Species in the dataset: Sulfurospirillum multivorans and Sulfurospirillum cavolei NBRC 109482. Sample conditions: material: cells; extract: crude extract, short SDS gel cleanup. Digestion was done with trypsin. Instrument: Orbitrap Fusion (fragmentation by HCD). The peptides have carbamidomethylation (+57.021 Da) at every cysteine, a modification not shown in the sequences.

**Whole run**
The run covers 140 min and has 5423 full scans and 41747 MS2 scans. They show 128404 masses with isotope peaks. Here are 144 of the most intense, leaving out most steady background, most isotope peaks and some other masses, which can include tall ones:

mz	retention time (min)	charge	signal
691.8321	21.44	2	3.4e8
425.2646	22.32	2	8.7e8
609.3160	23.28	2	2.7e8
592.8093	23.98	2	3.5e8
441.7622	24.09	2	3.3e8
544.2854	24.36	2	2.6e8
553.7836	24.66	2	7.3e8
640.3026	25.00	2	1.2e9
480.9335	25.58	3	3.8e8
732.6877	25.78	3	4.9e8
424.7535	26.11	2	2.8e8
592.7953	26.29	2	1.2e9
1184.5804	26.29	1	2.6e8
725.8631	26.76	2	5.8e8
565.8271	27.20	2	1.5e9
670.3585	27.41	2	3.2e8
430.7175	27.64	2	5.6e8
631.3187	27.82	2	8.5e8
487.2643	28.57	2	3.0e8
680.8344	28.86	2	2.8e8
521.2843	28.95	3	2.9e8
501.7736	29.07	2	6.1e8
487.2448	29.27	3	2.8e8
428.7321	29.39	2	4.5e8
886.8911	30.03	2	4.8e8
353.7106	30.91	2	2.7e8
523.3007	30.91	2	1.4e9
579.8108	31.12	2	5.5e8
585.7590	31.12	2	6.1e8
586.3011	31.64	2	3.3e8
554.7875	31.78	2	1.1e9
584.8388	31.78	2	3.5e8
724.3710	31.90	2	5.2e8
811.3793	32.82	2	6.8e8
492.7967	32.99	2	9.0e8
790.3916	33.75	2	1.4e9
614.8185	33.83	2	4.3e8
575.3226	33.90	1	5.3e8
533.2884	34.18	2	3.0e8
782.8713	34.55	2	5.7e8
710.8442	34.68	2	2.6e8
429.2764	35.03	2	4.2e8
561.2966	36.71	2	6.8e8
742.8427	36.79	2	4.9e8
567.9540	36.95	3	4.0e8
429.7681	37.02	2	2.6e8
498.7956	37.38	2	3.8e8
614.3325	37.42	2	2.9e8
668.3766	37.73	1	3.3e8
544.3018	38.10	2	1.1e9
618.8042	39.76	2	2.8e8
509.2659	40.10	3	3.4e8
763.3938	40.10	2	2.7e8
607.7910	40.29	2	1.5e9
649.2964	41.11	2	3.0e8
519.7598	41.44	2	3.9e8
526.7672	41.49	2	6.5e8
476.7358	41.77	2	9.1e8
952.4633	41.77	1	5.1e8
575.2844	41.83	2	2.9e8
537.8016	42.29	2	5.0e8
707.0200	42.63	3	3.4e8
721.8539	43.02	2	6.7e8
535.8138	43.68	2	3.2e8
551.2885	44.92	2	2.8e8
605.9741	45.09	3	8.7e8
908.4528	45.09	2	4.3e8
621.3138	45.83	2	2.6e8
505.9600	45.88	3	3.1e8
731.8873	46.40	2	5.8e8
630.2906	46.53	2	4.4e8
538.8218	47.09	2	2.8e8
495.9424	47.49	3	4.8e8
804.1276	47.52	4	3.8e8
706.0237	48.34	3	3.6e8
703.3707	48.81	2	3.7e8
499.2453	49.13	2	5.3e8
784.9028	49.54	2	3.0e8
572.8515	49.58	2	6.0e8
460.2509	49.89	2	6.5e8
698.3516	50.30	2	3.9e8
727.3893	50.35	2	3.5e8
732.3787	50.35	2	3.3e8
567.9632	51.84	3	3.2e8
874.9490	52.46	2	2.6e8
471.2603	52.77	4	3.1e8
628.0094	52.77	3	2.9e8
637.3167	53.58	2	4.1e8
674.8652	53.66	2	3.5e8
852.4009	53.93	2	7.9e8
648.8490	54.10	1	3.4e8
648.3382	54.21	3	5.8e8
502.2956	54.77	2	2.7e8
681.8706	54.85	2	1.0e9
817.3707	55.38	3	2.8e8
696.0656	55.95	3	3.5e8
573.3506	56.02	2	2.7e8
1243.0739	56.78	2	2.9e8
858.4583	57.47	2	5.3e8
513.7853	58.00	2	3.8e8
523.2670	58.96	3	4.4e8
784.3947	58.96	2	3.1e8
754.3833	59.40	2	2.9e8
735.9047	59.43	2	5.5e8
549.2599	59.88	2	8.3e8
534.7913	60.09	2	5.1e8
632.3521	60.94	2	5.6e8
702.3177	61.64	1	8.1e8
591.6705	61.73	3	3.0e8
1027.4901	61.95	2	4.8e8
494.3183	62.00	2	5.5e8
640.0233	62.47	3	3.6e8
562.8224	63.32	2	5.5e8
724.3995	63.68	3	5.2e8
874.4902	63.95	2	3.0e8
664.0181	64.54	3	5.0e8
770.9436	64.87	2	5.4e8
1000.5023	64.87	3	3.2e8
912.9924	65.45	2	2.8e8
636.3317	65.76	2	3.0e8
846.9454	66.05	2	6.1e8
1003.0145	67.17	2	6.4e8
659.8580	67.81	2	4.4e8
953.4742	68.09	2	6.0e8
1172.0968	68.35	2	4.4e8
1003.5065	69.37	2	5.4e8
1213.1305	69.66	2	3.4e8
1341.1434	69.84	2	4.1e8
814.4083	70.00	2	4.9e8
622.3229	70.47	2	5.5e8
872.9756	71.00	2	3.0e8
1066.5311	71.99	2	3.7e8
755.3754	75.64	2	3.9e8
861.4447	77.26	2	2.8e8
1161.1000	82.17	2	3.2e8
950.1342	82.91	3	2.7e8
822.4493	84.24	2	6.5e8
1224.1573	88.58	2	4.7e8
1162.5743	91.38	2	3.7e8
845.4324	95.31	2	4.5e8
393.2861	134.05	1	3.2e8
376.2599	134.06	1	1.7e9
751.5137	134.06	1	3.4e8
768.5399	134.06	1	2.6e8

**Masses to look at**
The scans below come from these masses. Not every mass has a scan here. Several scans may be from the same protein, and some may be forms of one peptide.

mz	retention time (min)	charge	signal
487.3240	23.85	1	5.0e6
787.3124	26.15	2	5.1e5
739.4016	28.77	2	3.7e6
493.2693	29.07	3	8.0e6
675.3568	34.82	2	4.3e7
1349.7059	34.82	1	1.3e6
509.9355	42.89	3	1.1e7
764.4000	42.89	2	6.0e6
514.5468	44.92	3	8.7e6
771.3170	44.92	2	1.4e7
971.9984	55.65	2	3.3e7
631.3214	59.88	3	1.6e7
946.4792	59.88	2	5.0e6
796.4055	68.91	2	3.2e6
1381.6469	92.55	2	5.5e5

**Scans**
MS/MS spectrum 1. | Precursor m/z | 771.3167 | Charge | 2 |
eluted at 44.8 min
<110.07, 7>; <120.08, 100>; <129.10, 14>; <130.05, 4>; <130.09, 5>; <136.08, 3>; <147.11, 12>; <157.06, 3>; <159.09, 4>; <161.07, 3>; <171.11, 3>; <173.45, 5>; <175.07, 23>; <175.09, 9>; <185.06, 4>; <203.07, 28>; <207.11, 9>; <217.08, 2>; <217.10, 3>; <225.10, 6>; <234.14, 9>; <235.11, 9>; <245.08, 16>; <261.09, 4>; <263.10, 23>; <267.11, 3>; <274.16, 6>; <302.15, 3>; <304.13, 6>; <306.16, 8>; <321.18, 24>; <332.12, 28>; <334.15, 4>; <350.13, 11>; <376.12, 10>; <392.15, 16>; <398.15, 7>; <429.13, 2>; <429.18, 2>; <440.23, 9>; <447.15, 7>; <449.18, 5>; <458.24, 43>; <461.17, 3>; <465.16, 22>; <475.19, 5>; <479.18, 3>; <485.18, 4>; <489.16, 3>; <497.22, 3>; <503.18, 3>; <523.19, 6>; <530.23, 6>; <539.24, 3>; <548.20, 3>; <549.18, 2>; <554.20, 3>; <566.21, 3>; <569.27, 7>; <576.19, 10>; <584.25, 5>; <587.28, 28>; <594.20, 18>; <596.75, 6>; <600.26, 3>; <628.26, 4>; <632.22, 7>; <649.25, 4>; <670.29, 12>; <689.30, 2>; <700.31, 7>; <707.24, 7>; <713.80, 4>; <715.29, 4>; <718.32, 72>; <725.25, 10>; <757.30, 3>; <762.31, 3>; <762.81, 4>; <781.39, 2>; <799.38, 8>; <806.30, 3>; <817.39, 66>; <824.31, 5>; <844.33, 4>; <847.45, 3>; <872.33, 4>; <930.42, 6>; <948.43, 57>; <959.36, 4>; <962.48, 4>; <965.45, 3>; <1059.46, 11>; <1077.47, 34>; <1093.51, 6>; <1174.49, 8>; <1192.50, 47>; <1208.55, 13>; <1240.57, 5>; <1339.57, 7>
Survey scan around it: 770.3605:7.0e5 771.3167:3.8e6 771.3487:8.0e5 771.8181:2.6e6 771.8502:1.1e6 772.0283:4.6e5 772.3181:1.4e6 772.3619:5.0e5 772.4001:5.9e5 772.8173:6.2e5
Best match: DSFDEMVMEHSSK (99%)
Fragment assignments: Imm-H at 110.07, Imm-F at 120.08, y1-H2O+ at 129.10, y1-NH3+ at 130.09, y1+ at 147.11, a2+ at 175.07, b2-H2O+ at 185.06, b2+ at 203.07, internal-SF-CO at 207.11, internal-DE-CO at 217.08, internal-SF-H2O at 217.10, internal-HS at 225.10, y2+ at 234.14, internal-SF at 235.11, internal-DE at 245.08, internal-EM at 261.09, internal-FD at 263.10, internal-EH at 267.11, y3+ at 321.18, b3-H2O+ at 332.12, b3+ at 350.13, internal-DEM at 376.12, internal-FDE at 392.15, internal-MEH at 398.15, y4-H2O+ at 440.23, b4-H2O+ at 447.15, y4+ at 458.24, b4+ at 465.16, internal-DEMV at 475.19, internal-SFDE at 479.18, internal-MEHS at 485.18, internal-VMEH at 497.22, internal-FDEM at 523.19, y9-H2O++ at 530.23, y9++ at 539.24, a5+ at 566.21, y5-H2O+ at 569.27, b5-H2O+ at 576.19, y5+ at 587.28, b5+ at 594.20, y10++ at 596.75, y11++ at 670.29, y6-H2O+ at 700.31, b6-H2O+ at 707.24, y12++ at 713.80, y6+ at 718.32, b6+ at 725.25, prec-H2O++ at 762.31, prec-H2O++ isotope at 762.81, y7-H2O+ at 799.38, b7-H2O+ at 806.30, y7+ at 817.39, b7+ at 824.31, y8-H2O+ at 930.42, y8+ at 948.43, y9-H2O+ at 1059.46, y9+ at 1077.47, y10-H2O+ at 1174.49, y10+ at 1192.50, y11+ at 1339.57
Likely also present: FWDMDTNEKLDK (2+, m/z 771.35): b2+ at 334.15, b3+ at 449.18, y7+ at 847.45, y8+ at 962.48, y9+ at 1093.51, y10+ at 1208.55

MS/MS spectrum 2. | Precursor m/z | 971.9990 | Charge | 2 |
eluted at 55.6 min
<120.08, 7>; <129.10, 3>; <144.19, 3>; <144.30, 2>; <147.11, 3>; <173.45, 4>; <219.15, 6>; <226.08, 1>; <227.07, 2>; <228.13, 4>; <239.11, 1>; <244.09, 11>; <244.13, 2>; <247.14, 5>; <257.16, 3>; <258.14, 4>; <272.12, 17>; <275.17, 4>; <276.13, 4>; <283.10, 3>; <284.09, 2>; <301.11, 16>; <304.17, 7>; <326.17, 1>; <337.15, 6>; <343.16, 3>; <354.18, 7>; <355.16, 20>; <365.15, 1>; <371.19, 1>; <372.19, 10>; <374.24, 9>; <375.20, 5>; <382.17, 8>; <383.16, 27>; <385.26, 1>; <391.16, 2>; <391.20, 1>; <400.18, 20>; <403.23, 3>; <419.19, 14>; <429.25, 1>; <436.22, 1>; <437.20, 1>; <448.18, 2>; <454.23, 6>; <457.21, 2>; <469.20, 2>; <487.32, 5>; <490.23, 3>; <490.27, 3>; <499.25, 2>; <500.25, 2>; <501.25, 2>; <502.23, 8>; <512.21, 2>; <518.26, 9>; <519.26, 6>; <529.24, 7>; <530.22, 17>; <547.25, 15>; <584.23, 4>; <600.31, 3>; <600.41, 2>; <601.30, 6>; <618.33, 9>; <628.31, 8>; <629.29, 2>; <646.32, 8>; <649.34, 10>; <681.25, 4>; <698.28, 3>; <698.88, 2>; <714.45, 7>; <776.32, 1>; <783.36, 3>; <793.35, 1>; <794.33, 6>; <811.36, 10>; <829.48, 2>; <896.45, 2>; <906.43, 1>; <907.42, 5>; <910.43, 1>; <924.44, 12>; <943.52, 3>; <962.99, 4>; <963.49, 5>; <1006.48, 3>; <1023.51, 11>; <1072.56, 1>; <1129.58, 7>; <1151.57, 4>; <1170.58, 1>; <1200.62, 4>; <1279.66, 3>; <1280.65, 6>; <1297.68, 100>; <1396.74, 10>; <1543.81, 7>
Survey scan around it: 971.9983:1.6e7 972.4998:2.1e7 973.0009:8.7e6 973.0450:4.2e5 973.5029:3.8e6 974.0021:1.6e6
Best match: QDGVFVPAGENDNLIVQK (99%)
Fragment assignments: Imm-F at 120.08, y1-H2O+ at 129.10, y1+ at 147.11, internal-VF-CO at 219.15, b2-H2O+ at 226.08, b2-NH3+ at 227.07, internal-NL at 228.13, b2+ at 244.09, internal-VF at 247.14, y2-H2O+ at 257.16, y2-NH3+ at 258.14, internal-DGV at 272.12, y2+ at 275.17, b3-H2O+ at 283.10, b3-NH3+ at 284.09, b3+ at 301.11, internal-GVF at 304.17, internal-DNL at 343.16, internal-PAGE at 355.16, a4+ at 372.19, y3+ at 374.24, b4-H2O+ at 382.17, b4-NH3+ at 383.16, b4+ at 400.18, internal-GVFV at 403.23, internal-DGVF at 419.19, internal-NDNL at 457.21, internal-PAGEN at 469.20, y4+ at 487.32, a5+ at 519.26, b5-H2O+ at 529.24, b5-NH3+ at 530.22, b5+ at 547.25, internal-PAGEND at 584.23, y5+ at 600.41, a6+ at 618.33, b6-H2O+ at 628.31, b6-NH3+ at 629.29, b6+ at 646.32, y12++ at 649.34, y13++ at 698.88, y6+ at 714.45, y7+ at 829.48, y8+ at 943.52, prec-H2O++ at 962.99, prec-H2O++ isotope at 963.49, y9+ at 1072.56, y10+ at 1129.58, y11+ at 1200.62, y12-H2O+ at 1279.66, y12-NH3+ at 1280.65, y12+ at 1297.68, y13+ at 1396.74, y14+ at 1543.81

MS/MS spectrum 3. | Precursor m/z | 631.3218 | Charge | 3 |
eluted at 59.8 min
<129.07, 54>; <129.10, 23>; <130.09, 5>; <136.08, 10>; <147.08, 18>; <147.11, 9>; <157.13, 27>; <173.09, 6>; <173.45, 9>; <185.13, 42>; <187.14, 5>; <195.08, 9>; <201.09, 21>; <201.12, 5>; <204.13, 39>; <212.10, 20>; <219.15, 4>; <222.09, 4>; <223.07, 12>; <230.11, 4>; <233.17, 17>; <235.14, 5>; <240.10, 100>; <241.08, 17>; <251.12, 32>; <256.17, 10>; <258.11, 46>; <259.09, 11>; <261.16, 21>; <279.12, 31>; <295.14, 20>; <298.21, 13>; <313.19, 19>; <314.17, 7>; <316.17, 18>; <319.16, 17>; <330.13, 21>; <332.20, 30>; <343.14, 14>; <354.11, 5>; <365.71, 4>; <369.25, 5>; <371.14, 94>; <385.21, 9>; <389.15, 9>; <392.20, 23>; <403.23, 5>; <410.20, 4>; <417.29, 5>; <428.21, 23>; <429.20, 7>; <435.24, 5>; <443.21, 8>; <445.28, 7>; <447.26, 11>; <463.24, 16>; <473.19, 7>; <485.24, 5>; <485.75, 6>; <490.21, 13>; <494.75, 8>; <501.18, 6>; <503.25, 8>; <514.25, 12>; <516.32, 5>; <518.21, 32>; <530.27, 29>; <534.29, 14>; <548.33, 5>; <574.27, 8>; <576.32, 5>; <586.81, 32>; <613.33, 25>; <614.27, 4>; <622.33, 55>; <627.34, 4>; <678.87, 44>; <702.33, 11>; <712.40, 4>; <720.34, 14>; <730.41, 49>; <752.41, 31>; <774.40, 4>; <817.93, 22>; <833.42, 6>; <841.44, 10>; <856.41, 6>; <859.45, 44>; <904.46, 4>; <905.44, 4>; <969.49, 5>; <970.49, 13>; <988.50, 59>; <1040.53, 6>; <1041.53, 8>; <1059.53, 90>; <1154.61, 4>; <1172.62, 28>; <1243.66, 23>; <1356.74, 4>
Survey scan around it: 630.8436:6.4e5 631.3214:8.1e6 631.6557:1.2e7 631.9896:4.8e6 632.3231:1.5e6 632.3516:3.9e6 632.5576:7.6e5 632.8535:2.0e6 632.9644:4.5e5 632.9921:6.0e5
Best match: EQMFLALAEEVPSKDGK (99%)
Fragment assignments: y1-H2O+ at 129.10, y1-NH3+ at 130.09, y1+ at 147.11, internal-LA-CO at 157.13, internal-AE-CO at 173.09, internal-LA at 185.13, internal-AE at 201.09, y2+ at 204.13, a2+ at 230.11, internal-FL-CO at 233.17, b2-H2O+ at 240.10, b2-NH3+ at 241.08, internal-MF-CO at 251.12, internal-ALA at 256.17, b2+ at 258.11, internal-EE at 259.09, internal-FL at 261.16, internal-MF at 279.12, internal-LAL at 298.21, internal-PSK at 313.19, internal-LAE at 314.17, y6++ at 316.17, y3+ at 319.16, internal-AEE at 330.13, internal-FLA at 332.20, y7++ at 365.71, internal-LALA at 369.25, b3-H2O+ at 371.14, internal-ALAE at 385.21, b3+ at 389.15, internal-MFL at 392.20, internal-PSKD at 428.21, internal-AEEV at 429.20, internal-LAEE at 443.21, internal-FLAL at 445.28, y4+ at 447.26, internal-MFLA at 463.24, internal-PSKDG at 485.24, y9-H2O++ at 485.75, y9++ at 494.75, b4-H2O+ at 518.21, y10++ at 530.27, y5+ at 534.29, y11++ at 586.81, y6-H2O+ at 613.33, y12++ at 622.33, y13++ at 678.87, b6-H2O+ at 702.33, y7-H2O+ at 712.40, b6+ at 720.34, y7+ at 730.41, y14++ at 752.41, y15++ at 817.93, b7+ at 833.42, y8-H2O+ at 841.44, y8+ at 859.45, b8+ at 904.46, y9-H2O+ at 970.49, y9+ at 988.50, y10-H2O+ at 1041.53, y10+ at 1059.53, y11-H2O+ at 1154.61, y11+ at 1172.62, y12+ at 1243.66, y13+ at 1356.74

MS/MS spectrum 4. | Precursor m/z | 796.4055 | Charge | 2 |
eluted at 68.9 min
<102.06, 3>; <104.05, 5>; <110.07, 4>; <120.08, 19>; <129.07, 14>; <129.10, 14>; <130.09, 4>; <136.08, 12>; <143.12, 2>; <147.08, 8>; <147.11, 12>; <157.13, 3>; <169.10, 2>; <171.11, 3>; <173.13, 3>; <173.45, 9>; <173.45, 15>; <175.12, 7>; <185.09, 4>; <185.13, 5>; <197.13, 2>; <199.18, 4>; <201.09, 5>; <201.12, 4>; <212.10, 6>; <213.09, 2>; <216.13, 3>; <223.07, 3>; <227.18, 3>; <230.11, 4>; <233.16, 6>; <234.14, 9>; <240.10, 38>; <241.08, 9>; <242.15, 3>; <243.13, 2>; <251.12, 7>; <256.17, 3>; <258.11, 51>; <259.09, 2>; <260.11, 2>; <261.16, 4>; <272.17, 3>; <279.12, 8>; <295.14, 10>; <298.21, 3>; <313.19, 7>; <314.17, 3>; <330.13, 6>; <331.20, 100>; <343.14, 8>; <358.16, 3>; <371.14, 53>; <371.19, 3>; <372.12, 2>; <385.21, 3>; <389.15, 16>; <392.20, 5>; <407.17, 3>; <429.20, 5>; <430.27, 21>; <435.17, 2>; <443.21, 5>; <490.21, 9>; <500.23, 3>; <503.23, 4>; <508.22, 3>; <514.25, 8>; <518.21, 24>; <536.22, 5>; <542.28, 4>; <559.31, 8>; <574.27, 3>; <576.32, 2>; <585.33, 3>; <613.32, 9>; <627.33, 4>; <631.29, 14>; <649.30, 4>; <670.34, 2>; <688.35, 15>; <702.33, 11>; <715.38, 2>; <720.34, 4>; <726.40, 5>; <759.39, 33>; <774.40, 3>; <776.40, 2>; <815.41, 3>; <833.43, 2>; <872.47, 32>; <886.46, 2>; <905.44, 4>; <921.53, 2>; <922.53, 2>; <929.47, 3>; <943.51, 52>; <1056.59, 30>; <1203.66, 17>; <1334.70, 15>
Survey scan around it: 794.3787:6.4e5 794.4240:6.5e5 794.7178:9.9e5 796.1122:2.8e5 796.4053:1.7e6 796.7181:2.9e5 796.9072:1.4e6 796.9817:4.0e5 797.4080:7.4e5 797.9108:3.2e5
Relative to scan 3, the neutral mass is about 300.15 Da lighter. Recurring here: that scan's b2+, b3+, b6+, b7+ and y1+. Shifted by that mass: that scan's y5+ to 234.14 (y2+ here), y7+ to 430.27 (y4+ here), y8+ to 559.31 (y5+ here), y9+ to 688.35 (y6+ here), y10+ to 759.39 (y7+ here).
Best match: EQMFLALAEEVPSK (99%)
Fragment assignments: a1+ at 102.06, Imm-M at 104.05, Imm-F at 120.08, y1-H2O+ at 129.10, y1-NH3+ at 130.09, y1+ at 147.11, internal-LA-CO at 157.13, internal-PS at 185.09, internal-LA at 185.13, internal-VP at 197.13, internal-AE at 201.09, y2-H2O+ at 216.13, a2+ at 230.11, internal-FL-CO at 233.16, y2+ at 234.14, b2-H2O+ at 240.10, b2-NH3+ at 241.08, internal-MF-CO at 251.12, internal-ALA at 256.17, b2+ at 258.11, internal-EE at 259.09, internal-QM at 260.11, internal-FL at 261.16, internal-MF at 279.12, internal-LAL at 298.21, y3-H2O+ at 313.19, y3-NH3+ at 314.17, internal-AEE at 330.13, y3+ at 331.20, internal-EEV at 358.16, b3-H2O+ at 371.14, y7-H2O++ at 371.19, b3-NH3+ at 372.12, internal-ALAE at 385.21, b3+ at 389.15, internal-MFL at 392.20, internal-QMF at 407.17, internal-AEEV at 429.20, y4+ at 430.27, internal-LAEE at 443.21, a4+ at 508.22, b4-H2O+ at 518.21, b4+ at 536.22, y5-NH3+ at 542.28, y5+ at 559.31, b5-H2O+ at 631.29, b5+ at 649.30, y6-H2O+ at 670.34, y6+ at 688.35, b6-H2O+ at 702.33, b6+ at 720.34, y7+ at 759.39, b7-H2O+ at 815.41, b7+ at 833.43, y8+ at 872.47, b8-H2O+ at 886.46, y9+ at 943.51, y10+ at 1056.59, y11+ at 1203.66, y12+ at 1334.70

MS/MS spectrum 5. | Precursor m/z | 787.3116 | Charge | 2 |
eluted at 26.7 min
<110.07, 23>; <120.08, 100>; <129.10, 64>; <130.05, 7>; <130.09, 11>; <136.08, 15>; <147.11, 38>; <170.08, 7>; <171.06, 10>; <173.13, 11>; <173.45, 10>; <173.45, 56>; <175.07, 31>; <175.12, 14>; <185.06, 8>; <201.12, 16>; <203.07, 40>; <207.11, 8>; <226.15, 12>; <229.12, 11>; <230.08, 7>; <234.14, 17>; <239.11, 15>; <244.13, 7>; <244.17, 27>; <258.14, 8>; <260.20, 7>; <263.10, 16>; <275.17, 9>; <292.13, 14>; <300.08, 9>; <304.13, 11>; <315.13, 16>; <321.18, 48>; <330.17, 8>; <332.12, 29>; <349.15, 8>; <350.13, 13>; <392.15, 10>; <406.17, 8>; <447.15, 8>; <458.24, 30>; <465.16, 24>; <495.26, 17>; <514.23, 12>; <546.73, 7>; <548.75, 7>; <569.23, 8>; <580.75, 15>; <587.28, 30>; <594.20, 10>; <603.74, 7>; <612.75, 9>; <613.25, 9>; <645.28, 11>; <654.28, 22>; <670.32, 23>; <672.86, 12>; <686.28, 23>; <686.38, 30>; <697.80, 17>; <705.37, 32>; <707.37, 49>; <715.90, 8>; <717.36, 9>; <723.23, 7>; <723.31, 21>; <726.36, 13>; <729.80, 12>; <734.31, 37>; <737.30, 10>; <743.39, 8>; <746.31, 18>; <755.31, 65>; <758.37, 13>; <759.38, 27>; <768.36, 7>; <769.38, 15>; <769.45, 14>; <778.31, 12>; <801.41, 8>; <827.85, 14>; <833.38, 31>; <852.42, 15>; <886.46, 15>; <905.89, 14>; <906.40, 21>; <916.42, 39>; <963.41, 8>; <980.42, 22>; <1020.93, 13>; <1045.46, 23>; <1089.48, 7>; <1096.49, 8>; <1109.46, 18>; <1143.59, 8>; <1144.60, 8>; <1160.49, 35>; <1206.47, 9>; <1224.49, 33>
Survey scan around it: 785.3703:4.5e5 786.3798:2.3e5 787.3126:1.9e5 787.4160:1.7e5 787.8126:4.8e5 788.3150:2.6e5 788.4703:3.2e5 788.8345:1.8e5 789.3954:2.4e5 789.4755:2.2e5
Relative to scan 1, this peptide measures about 31.99 Da heavier. Shared peaks include scan 1's b3+, b4+, b5+, y1+, y2+, y3+, y4+ and y5+. Moved by the same mass, divided by the ion's charge: that scan's y8+ to 980.42, y9+ to 1109.46, y10+ to 1224.49, y10++ to 612.75, y11++ to 686.28.
Best match: DSFDEM(ox)VM(ox)EHSSK (99%)
Fragment assignments: Imm-H at 110.07, Imm-F at 120.08, y1-H2O+ at 129.10, y1-NH3+ at 130.09, y1+ at 147.11, a2+ at 175.07, b2-H2O+ at 185.06, b2+ at 203.07, y2+ at 234.14, y3+ at 321.18, b3-H2O+ at 332.12, b3+ at 350.13, internal-FDE at 392.15, b4-H2O+ at 447.15, y4+ at 458.24, b4+ at 465.16, y10-CH4SO++ at 580.75, y5+ at 587.28, b5+ at 594.20, y10-H2O++ at 603.74, y10++ at 612.75, y10++ isotope at 613.25, y11-CH4SO++ at 654.28, y6-CH4SO+ at 670.32, y11++ at 686.28, y12-CH4SO++ at 697.80, b6-H2O+ at 723.23, y12++ at 729.80, y6+ at 734.31, prec-CH4SO++ at 755.31, y7-CH4SO+ at 769.38, prec-H2O++ at 778.31, y7+ at 833.38, y8-CH4SO+ at 916.42, y8+ at 980.42, y9-CH4SO+ at 1045.46, y9+ at 1109.46, y10-CH4SO+ at 1160.49, y10-H2O+ at 1206.47, y10+ at 1224.49

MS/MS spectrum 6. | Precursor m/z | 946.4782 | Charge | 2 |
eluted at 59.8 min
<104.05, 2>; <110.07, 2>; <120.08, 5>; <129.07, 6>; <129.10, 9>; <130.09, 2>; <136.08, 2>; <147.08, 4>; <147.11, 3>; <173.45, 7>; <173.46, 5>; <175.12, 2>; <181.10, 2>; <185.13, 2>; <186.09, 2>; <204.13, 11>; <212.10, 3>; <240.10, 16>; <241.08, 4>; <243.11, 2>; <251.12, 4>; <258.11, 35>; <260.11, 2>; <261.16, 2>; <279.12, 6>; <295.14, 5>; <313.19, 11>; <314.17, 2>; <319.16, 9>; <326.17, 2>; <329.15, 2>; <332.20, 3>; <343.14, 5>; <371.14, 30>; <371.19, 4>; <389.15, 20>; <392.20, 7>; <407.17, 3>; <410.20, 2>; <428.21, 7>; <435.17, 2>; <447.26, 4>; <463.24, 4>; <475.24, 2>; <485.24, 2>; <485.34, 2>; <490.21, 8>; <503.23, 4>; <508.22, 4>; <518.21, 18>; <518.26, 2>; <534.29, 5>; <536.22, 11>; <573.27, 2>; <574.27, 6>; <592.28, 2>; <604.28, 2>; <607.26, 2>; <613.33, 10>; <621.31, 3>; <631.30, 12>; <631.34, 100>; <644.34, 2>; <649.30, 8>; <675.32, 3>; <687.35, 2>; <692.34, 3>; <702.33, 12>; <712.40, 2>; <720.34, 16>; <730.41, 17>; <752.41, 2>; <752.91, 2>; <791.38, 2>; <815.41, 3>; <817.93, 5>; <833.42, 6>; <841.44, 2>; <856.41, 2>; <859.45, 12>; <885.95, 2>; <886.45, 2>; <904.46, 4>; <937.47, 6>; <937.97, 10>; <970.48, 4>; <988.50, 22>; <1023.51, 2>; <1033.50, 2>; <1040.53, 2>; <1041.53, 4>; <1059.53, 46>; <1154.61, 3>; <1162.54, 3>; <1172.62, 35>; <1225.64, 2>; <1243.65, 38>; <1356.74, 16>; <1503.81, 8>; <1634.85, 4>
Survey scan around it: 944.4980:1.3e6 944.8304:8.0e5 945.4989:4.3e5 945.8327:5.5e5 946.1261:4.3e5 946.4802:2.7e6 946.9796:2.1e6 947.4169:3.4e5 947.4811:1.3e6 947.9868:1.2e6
The same neutral mass as scan 3, at another charge and at about the same time. Recurring here: that scan's y8+, y9+, y10+, y11+, y12+, y13+, y14++ and y15++.
Best match: EQMFLALAEEVPSKDGK (99%)
Fragment assignments: Imm-M at 104.05, Imm-F at 120.08, y1-H2O+ at 129.10, y1-NH3+ at 130.09, y1+ at 147.11, internal-LA at 185.13, y2+ at 204.13, b2-H2O+ at 240.10, b2-NH3+ at 241.08, internal-MF-CO at 251.12, b2+ at 258.11, internal-QM at 260.11, internal-FL at 261.16, internal-MF at 279.12, internal-PSK at 313.19, internal-LAE at 314.17, y3+ at 319.16, internal-EVP at 326.17, internal-FLA at 332.20, b3-H2O+ at 371.14, b3+ at 389.15, internal-MFL at 392.20, internal-QMF at 407.17, internal-PSKD at 428.21, y4+ at 447.26, internal-MFLA at 463.24, internal-PSKDG at 485.24, a4+ at 508.22, b4-H2O+ at 518.21, y5+ at 534.29, b4+ at 536.22, y6-H2O+ at 613.33, a5+ at 621.31, b5-H2O+ at 631.30, y6+ at 631.34, b5+ at 649.30, a6+ at 692.34, b6-H2O+ at 702.33, y7-H2O+ at 712.40, b6+ at 720.34, y7+ at 730.41, y14++ at 752.41, y14++ isotope at 752.91, b7-H2O+ at 815.41, y15++ at 817.93, b7+ at 833.42, y8-H2O+ at 841.44, y8+ at 859.45, b8-H2O+ at 886.45, b8+ at 904.46, prec-H2O++ at 937.47, prec-H2O++ isotope at 937.97, y9-H2O+ at 970.48, y9+ at 988.50, b9+ at 1033.50, y10-H2O+ at 1041.53, y10+ at 1059.53, y11-H2O+ at 1154.61, b10+ at 1162.54, y11+ at 1172.62, y12-H2O+ at 1225.64, y12+ at 1243.65, y13+ at 1356.74, y14+ at 1503.81, y15+ at 1634.85

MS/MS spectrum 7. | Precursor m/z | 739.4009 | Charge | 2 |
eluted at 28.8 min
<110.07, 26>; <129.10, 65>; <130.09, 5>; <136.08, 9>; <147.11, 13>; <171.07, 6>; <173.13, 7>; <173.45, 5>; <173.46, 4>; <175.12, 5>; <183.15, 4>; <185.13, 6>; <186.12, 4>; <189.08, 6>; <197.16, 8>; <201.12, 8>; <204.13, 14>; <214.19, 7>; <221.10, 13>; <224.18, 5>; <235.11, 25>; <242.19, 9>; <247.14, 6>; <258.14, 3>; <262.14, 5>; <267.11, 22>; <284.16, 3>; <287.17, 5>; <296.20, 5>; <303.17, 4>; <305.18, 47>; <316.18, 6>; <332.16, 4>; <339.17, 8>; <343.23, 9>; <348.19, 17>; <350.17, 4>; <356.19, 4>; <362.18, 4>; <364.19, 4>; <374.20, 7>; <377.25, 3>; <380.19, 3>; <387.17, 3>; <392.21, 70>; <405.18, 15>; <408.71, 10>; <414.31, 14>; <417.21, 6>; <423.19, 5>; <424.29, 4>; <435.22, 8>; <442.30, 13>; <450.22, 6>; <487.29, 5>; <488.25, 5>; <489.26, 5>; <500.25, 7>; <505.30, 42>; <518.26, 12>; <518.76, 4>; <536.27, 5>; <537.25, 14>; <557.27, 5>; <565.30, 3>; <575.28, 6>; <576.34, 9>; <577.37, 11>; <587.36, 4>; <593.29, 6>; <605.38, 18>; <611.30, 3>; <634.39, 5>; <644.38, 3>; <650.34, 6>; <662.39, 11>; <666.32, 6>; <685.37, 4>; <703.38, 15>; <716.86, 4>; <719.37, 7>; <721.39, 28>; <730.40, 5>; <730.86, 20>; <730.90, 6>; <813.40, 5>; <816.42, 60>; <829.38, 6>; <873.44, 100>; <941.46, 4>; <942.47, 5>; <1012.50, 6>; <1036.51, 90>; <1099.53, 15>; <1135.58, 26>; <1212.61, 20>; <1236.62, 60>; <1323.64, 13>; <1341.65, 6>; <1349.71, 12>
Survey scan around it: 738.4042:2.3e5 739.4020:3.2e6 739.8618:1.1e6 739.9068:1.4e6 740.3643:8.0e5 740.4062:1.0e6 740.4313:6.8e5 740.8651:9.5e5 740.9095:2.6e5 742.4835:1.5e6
Best match: KITVYGPPTTSGTR (90%)
Fragment assignments: Imm-Y at 136.08, y1+ at 175.12, a2+ at 214.19, b2-H2O+ at 224.18, b2+ at 242.19, b3+ at 343.23, internal-TVY at 364.19, y8++ at 408.71, a4+ at 414.31, internal-VYGP at 417.21, b4-H2O+ at 424.29, b4+ at 442.30, y10++ at 518.76, b5-H2O+ at 587.36, a6+ at 634.39, b6-H2O+ at 644.38, b6+ at 662.39, y7+ at 719.37, prec-H2O++ at 730.40, prec-H2O++ isotope at 730.90, y8+ at 816.42, y9+ at 873.44, y10+ at 1036.51, y11+ at 1135.58, y12+ at 1236.62, y13+ at 1349.71

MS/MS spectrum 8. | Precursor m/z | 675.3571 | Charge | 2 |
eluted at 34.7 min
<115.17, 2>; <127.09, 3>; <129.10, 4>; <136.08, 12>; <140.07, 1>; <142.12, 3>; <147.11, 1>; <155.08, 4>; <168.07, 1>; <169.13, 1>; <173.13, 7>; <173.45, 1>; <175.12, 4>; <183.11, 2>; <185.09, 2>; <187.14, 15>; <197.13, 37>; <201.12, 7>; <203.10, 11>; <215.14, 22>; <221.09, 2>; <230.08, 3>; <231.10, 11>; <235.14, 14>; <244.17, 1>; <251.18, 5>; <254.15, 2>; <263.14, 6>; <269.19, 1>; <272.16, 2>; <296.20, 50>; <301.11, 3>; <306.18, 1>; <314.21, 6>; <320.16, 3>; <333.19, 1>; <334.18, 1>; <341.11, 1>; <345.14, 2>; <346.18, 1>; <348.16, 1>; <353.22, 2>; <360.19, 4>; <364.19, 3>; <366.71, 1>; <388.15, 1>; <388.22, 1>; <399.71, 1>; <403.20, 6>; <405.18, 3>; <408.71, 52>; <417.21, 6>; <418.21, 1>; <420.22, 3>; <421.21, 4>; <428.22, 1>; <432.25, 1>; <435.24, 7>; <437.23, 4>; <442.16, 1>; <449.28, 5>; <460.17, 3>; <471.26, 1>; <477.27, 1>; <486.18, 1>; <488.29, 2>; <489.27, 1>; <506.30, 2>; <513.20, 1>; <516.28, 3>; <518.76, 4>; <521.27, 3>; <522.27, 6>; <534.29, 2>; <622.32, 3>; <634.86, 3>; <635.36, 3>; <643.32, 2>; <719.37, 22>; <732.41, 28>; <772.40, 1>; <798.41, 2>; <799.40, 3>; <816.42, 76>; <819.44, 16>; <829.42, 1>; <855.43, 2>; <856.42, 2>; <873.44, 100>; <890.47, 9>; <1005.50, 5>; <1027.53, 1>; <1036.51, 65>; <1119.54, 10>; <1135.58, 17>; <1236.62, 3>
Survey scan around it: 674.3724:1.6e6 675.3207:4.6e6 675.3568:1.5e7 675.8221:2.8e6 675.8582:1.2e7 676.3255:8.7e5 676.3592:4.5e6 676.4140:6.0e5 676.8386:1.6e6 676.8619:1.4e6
Against scan 7, the neutral mass is about 128.09 Da lighter. Recurring here: scan 7's y7+, y8+, y8++, y9+, y10+, y10++, y11+ and y12+. Moved by the same mass: that scan's b3+ to 215.14 (b2+ here), b4+ to 314.21 (b3+ here), b6+ to 534.29 (b5+ here).
Best match: ITVYGPPTTSGTR (99%)
Fragment assignments: internal-GP-CO at 127.09, Imm-Y at 136.08, internal-GP at 155.08, internal-TV-CO at 173.13, y1+ at 175.12, internal-TV-H2O at 183.11, internal-TT-H2O at 185.09, a2+ at 187.14, b2-H2O+ at 197.13, internal-TV at 201.12, internal-TT at 203.10, b2+ at 215.14, internal-YG at 221.09, internal-VY-CO at 235.14, internal-VY at 263.14, b3-H2O+ at 296.20, b3+ at 314.21, internal-VYG at 320.16, y3+ at 333.19, internal-TVY-H2O at 346.18, y7++ at 360.19, internal-TVY at 364.19, y8-H2O++ at 399.71, y4-NH3+ at 403.20, y8++ at 408.71, internal-VYGP at 417.21, y4+ at 420.22, internal-TVYG at 421.21, y9-H2O++ at 428.22, y9++ at 437.23, a4+ at 449.28, b4+ at 477.27, a5+ at 506.30, b5-H2O+ at 516.28, y10++ at 518.76, y5+ at 521.27, b5+ at 534.29, y6+ at 622.32, y7+ at 719.37, y8-H2O+ at 798.41, y8-NH3+ at 799.40, y8+ at 816.42, y9-H2O+ at 855.43, y9-NH3+ at 856.42, y9+ at 873.44, y10+ at 1036.51, y11+ at 1135.58, y12+ at 1236.62

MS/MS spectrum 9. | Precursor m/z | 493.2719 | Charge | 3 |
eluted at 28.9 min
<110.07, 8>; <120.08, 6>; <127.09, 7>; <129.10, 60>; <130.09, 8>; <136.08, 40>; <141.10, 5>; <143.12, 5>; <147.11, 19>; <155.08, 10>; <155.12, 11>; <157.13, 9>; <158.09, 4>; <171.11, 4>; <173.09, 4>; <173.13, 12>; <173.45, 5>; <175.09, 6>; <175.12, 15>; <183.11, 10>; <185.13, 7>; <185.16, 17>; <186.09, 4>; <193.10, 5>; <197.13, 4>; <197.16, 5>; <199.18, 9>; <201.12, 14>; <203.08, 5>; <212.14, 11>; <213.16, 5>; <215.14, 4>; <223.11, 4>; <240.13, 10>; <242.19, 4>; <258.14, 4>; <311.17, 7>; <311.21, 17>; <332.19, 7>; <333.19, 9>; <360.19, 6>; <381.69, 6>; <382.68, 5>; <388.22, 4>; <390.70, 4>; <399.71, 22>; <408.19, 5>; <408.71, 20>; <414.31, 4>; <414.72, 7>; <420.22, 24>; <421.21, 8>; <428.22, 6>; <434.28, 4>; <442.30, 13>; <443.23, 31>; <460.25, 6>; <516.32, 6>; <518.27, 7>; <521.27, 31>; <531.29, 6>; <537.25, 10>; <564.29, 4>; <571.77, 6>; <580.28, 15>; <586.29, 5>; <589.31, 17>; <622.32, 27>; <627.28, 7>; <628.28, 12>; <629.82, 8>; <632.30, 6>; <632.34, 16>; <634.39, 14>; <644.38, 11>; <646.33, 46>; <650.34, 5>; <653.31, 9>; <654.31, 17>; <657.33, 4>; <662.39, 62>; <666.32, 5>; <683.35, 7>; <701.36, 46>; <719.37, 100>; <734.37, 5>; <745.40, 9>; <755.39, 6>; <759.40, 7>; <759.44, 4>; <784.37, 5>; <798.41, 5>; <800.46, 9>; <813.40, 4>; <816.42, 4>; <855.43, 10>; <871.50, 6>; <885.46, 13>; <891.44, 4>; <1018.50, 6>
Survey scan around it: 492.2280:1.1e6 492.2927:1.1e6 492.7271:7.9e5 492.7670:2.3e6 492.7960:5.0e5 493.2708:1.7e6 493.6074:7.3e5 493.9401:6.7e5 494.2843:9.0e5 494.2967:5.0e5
Same neutral mass as scan 7, at another charge and at about the same time. Recurring here: that scan's b2+, b4+, b6+, y1+, y7+, y8+ and y8++.
Best match: KITVYGPPTTSGTR (99%)
Fragment assignments: Imm-Y at 136.08, y1-NH3+ at 158.09, y1+ at 175.12, b2+ at 242.19, y3+ at 333.19, y7++ at 360.19, y8-H2O++ at 399.71, y8++ at 408.71, a4+ at 414.31, y4+ at 420.22, internal-TVYG at 421.21, y9-H2O++ at 428.22, b4+ at 442.30, y5+ at 521.27, y6+ at 622.32, a6+ at 634.39, b6-H2O+ at 644.38, b6+ at 662.39, y7-H2O+ at 701.36, y7+ at 719.37, b7+ at 759.44, y8-H2O+ at 798.41, y8+ at 816.42, y9-H2O+ at 855.43, y10-H2O+ at 1018.50

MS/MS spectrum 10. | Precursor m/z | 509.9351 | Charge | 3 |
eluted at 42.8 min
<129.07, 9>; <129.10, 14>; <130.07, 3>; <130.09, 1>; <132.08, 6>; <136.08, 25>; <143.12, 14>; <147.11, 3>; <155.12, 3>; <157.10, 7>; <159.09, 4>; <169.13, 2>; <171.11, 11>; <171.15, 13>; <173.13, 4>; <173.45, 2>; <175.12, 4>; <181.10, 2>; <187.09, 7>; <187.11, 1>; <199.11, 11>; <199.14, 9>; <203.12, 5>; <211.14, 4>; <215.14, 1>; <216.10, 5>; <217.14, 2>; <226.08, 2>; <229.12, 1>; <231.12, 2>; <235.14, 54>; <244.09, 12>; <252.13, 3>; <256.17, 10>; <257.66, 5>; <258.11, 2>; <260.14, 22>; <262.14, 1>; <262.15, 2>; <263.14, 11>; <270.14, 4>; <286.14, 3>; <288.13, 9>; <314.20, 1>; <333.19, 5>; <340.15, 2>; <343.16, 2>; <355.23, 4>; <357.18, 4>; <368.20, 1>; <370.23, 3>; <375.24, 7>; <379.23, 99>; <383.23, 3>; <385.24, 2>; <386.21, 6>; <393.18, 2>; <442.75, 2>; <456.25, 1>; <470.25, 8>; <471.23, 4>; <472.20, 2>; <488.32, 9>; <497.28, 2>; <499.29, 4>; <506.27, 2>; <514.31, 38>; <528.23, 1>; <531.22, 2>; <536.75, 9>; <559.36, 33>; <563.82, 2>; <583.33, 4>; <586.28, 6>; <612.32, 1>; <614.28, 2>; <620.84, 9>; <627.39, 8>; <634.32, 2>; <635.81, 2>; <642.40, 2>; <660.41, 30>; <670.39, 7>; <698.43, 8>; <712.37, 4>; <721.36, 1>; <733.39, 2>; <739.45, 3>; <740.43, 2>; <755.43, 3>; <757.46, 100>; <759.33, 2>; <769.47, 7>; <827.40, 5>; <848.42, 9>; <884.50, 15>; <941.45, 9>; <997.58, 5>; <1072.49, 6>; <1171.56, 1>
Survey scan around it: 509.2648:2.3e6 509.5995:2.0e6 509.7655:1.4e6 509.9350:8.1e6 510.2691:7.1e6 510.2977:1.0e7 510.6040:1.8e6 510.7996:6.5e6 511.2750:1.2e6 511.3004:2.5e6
Best match: TWNEIDAALPNRK (99%)
Fragment assignments: y1-H2O+ at 129.10, y1-NH3+ at 130.09, y1+ at 147.11, Imm-W at 159.09, y4++ at 257.66, a2+ at 260.14, b2+ at 288.13, y5++ at 314.20, y7++ at 385.24, y8++ at 442.75, y4-NH3+ at 497.28, y9++ at 499.29, y4+ at 514.31, b4+ at 531.22, y10++ at 563.82, y11-NH3++ at 612.32, y11++ at 620.84, y5+ at 627.39, y6+ at 698.43, b6+ at 759.33, y7+ at 769.47, y8+ at 884.50, y9+ at 997.58
Likely also present: GVVVVMNDEIHSAR (3+, m/z 509.26): b2+ at 157.10, y1+ at 175.12, b3+ at 256.17, y3+ at 333.19, b4+ at 355.23, y4+ at 470.25, y5+ at 583.33, y6+ at 712.37, y7+ at 827.40, y8+ at 941.45, y9+ at 1072.49, y10+ at 1171.56

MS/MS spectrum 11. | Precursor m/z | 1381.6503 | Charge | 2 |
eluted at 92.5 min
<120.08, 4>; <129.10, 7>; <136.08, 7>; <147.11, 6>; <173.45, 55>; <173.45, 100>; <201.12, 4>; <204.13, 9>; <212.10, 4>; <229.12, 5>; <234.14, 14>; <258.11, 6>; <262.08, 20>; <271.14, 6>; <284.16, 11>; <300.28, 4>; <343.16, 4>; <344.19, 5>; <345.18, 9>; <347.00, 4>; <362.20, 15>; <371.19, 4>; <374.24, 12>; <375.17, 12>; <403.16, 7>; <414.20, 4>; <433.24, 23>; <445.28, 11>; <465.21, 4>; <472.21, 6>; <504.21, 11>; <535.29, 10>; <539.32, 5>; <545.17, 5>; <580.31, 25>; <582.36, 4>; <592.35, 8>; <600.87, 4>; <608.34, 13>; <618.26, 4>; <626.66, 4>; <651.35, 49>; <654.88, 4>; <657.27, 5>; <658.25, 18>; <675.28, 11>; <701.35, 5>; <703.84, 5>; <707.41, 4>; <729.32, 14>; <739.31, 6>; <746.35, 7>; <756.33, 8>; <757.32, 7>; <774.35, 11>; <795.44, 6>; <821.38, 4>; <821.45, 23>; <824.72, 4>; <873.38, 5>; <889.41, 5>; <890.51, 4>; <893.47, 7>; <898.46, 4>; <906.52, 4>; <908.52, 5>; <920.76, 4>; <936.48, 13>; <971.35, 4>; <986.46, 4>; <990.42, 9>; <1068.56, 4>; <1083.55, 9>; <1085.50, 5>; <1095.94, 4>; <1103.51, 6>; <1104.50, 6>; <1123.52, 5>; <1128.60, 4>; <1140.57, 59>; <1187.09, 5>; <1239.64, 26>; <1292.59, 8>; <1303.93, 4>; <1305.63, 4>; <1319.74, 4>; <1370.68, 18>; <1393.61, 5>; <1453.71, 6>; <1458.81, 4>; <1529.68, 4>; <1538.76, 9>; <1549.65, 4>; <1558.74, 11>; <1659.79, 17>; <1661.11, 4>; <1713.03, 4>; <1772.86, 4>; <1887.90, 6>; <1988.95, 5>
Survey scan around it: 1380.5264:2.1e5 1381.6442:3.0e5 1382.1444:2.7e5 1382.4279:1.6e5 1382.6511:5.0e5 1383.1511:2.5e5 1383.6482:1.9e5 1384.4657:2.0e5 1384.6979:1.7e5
Best match: TCLENGVTDITGMMVGFDGIAFAQSK (99%)
Fragment assignments: Imm-F at 120.08, y1-H2O+ at 129.10, y1+ at 147.11, internal-VT at 201.12, internal-DI at 229.12, y2+ at 234.14, b2+ at 262.08, internal-NGV at 271.14, y3-H2O+ at 344.19, y3-NH3+ at 345.18, y3+ at 362.20, b3+ at 375.17, internal-CLE at 403.16, internal-LENG at 414.20, y4+ at 433.24, b4+ at 504.21, y5+ at 580.31, b5+ at 618.26, y6+ at 651.35, b6-H2O+ at 657.27, b6-NH3+ at 658.25, b6+ at 675.28, a7+ at 746.35, b7-H2O+ at 756.33, b7-NH3+ at 757.32, b7+ at 774.35, y8+ at 821.45, y9+ at 936.48, y19-NH3++ at 986.46, b9+ at 990.42, y10+ at 1083.55, b10-H2O+ at 1085.50, b10+ at 1103.51, b10+ isotope at 1104.50, y11+ at 1140.57, y12+ at 1239.64, y13+ at 1370.68, y15+ at 1558.74, y16+ at 1659.79, y17+ at 1772.86, y18+ at 1887.90, y19+ at 1988.95

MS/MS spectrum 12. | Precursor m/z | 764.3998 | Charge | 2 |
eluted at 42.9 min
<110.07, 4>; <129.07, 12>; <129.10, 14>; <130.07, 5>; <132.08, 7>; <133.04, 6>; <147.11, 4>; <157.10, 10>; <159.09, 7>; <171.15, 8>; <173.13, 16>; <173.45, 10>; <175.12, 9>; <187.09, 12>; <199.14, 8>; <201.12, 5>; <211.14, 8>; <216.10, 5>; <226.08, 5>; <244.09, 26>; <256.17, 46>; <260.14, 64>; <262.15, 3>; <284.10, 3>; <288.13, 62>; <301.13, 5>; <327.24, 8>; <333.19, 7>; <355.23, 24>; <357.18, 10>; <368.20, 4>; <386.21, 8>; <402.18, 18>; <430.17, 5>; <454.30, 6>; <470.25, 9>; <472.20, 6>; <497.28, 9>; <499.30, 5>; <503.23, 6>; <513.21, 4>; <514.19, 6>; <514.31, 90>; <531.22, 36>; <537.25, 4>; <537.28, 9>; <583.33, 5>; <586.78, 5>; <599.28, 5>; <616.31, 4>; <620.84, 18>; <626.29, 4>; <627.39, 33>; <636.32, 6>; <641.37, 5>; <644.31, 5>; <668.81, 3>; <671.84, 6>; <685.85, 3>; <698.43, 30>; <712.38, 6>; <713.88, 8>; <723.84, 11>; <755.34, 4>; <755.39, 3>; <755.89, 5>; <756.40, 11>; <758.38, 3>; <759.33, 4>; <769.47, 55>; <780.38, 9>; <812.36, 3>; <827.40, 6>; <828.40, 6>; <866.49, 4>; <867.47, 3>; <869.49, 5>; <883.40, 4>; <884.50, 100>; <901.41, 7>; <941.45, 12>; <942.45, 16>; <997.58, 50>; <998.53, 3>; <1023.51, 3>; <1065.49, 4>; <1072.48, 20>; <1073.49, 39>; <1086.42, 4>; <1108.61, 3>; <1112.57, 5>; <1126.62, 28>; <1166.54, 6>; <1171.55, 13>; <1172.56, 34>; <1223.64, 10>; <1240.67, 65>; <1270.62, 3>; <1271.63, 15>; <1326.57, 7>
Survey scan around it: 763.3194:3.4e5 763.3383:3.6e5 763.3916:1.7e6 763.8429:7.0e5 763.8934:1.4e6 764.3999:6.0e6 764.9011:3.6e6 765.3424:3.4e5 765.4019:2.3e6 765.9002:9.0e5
The same neutral mass as scan 10, in a different charge state and at about the same time. The peaks in common include scan 10's y4+, y5+, y6+, y7+, y8+, y9+, y9++ and y11++.
Best match: TWNEIDAALPNRK (99%)
Fragment assignments: y1-H2O+ at 129.10, y1+ at 147.11, Imm-W at 159.09, internal-LP at 211.14, internal-NE-CO at 216.10, internal-NE-H2O at 226.08, internal-NE at 244.09, a2+ at 260.14, b2+ at 288.13, internal-WN at 301.13, internal-NEI at 357.18, internal-PNR at 368.20, b3+ at 402.18, internal-WNE at 430.17, internal-NEID at 472.20, y4-NH3+ at 497.28, y9++ at 499.30, a4+ at 503.23, b4-H2O+ at 513.21, b4-NH3+ at 514.19, y4+ at 514.31, b4+ at 531.22, a5+ at 616.31, y11++ at 620.84, b5-H2O+ at 626.29, y5+ at 627.39, b5+ at 644.31, y6+ at 698.43, y12++ at 713.88, prec-H2O++ at 755.39, prec-NH3++ at 755.89, b6+ at 759.33, y7+ at 769.47, b7-H2O+ at 812.36, y8-H2O+ at 866.49, y8-NH3+ at 867.47, b8-H2O+ at 883.40, y8+ at 884.50, b8+ at 901.41, y9+ at 997.58, y10-H2O+ at 1108.61, y10+ at 1126.62, y11-NH3+ at 1223.64, y11+ at 1240.67
Likely also present: GVVVVMNDEIHSAR (2+, m/z 763.39): b2+ at 157.10, y1+ at 175.12, b3+ at 256.17, y3+ at 333.19, b4+ at 355.23, b5+ at 454.30, y4+ at 470.25, y5+ at 583.33, y6+ at 712.38, y7+ at 827.40, y8+ at 941.45, y9+ at 1072.48, y10+ at 1171.55, y11+ at 1270.62

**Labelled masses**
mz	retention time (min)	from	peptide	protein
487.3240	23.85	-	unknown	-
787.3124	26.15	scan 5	DSFDEM(ox)VM(ox)EHSSK	pstS
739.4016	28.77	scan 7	KITVYGPPTTSGTR	pstS
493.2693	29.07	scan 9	KITVYGPPTTSGTR	pstS
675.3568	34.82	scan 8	ITVYGPPTTSGTR	pstS
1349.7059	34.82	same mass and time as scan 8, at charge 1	ITVYGPPTTSGTR	pstS
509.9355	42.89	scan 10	TWNEIDAALPNRK	pstS
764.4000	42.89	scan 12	TWNEIDAALPNRK	pstS
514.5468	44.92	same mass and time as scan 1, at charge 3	DSFDEMVMEHSSK	pstS
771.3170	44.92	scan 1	DSFDEMVMEHSSK	pstS
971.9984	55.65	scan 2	QDGVFVPAGENDNLIVQK	pstS
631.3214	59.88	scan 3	EQMFLALAEEVPSKDGK	pstS
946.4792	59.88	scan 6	EQMFLALAEEVPSKDGK	pstS
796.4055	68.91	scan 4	EQMFLALAEEVPSK	pstS
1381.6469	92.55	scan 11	TCLENGVTDITGMMVGFDGIAFAQSK	pstS

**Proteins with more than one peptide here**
- Scans 1, 2, 3, 4, 5, 6, 7, 8, 9, 10, 11 and 12: 8 peptides of Phosphate ABC transporter, periplasmic phosphate-binding protein PstS (pstS, A0AA86AQI7). These scans cover residues 93-118, 128-144, 153-191 and 208-225 of its 346 residues.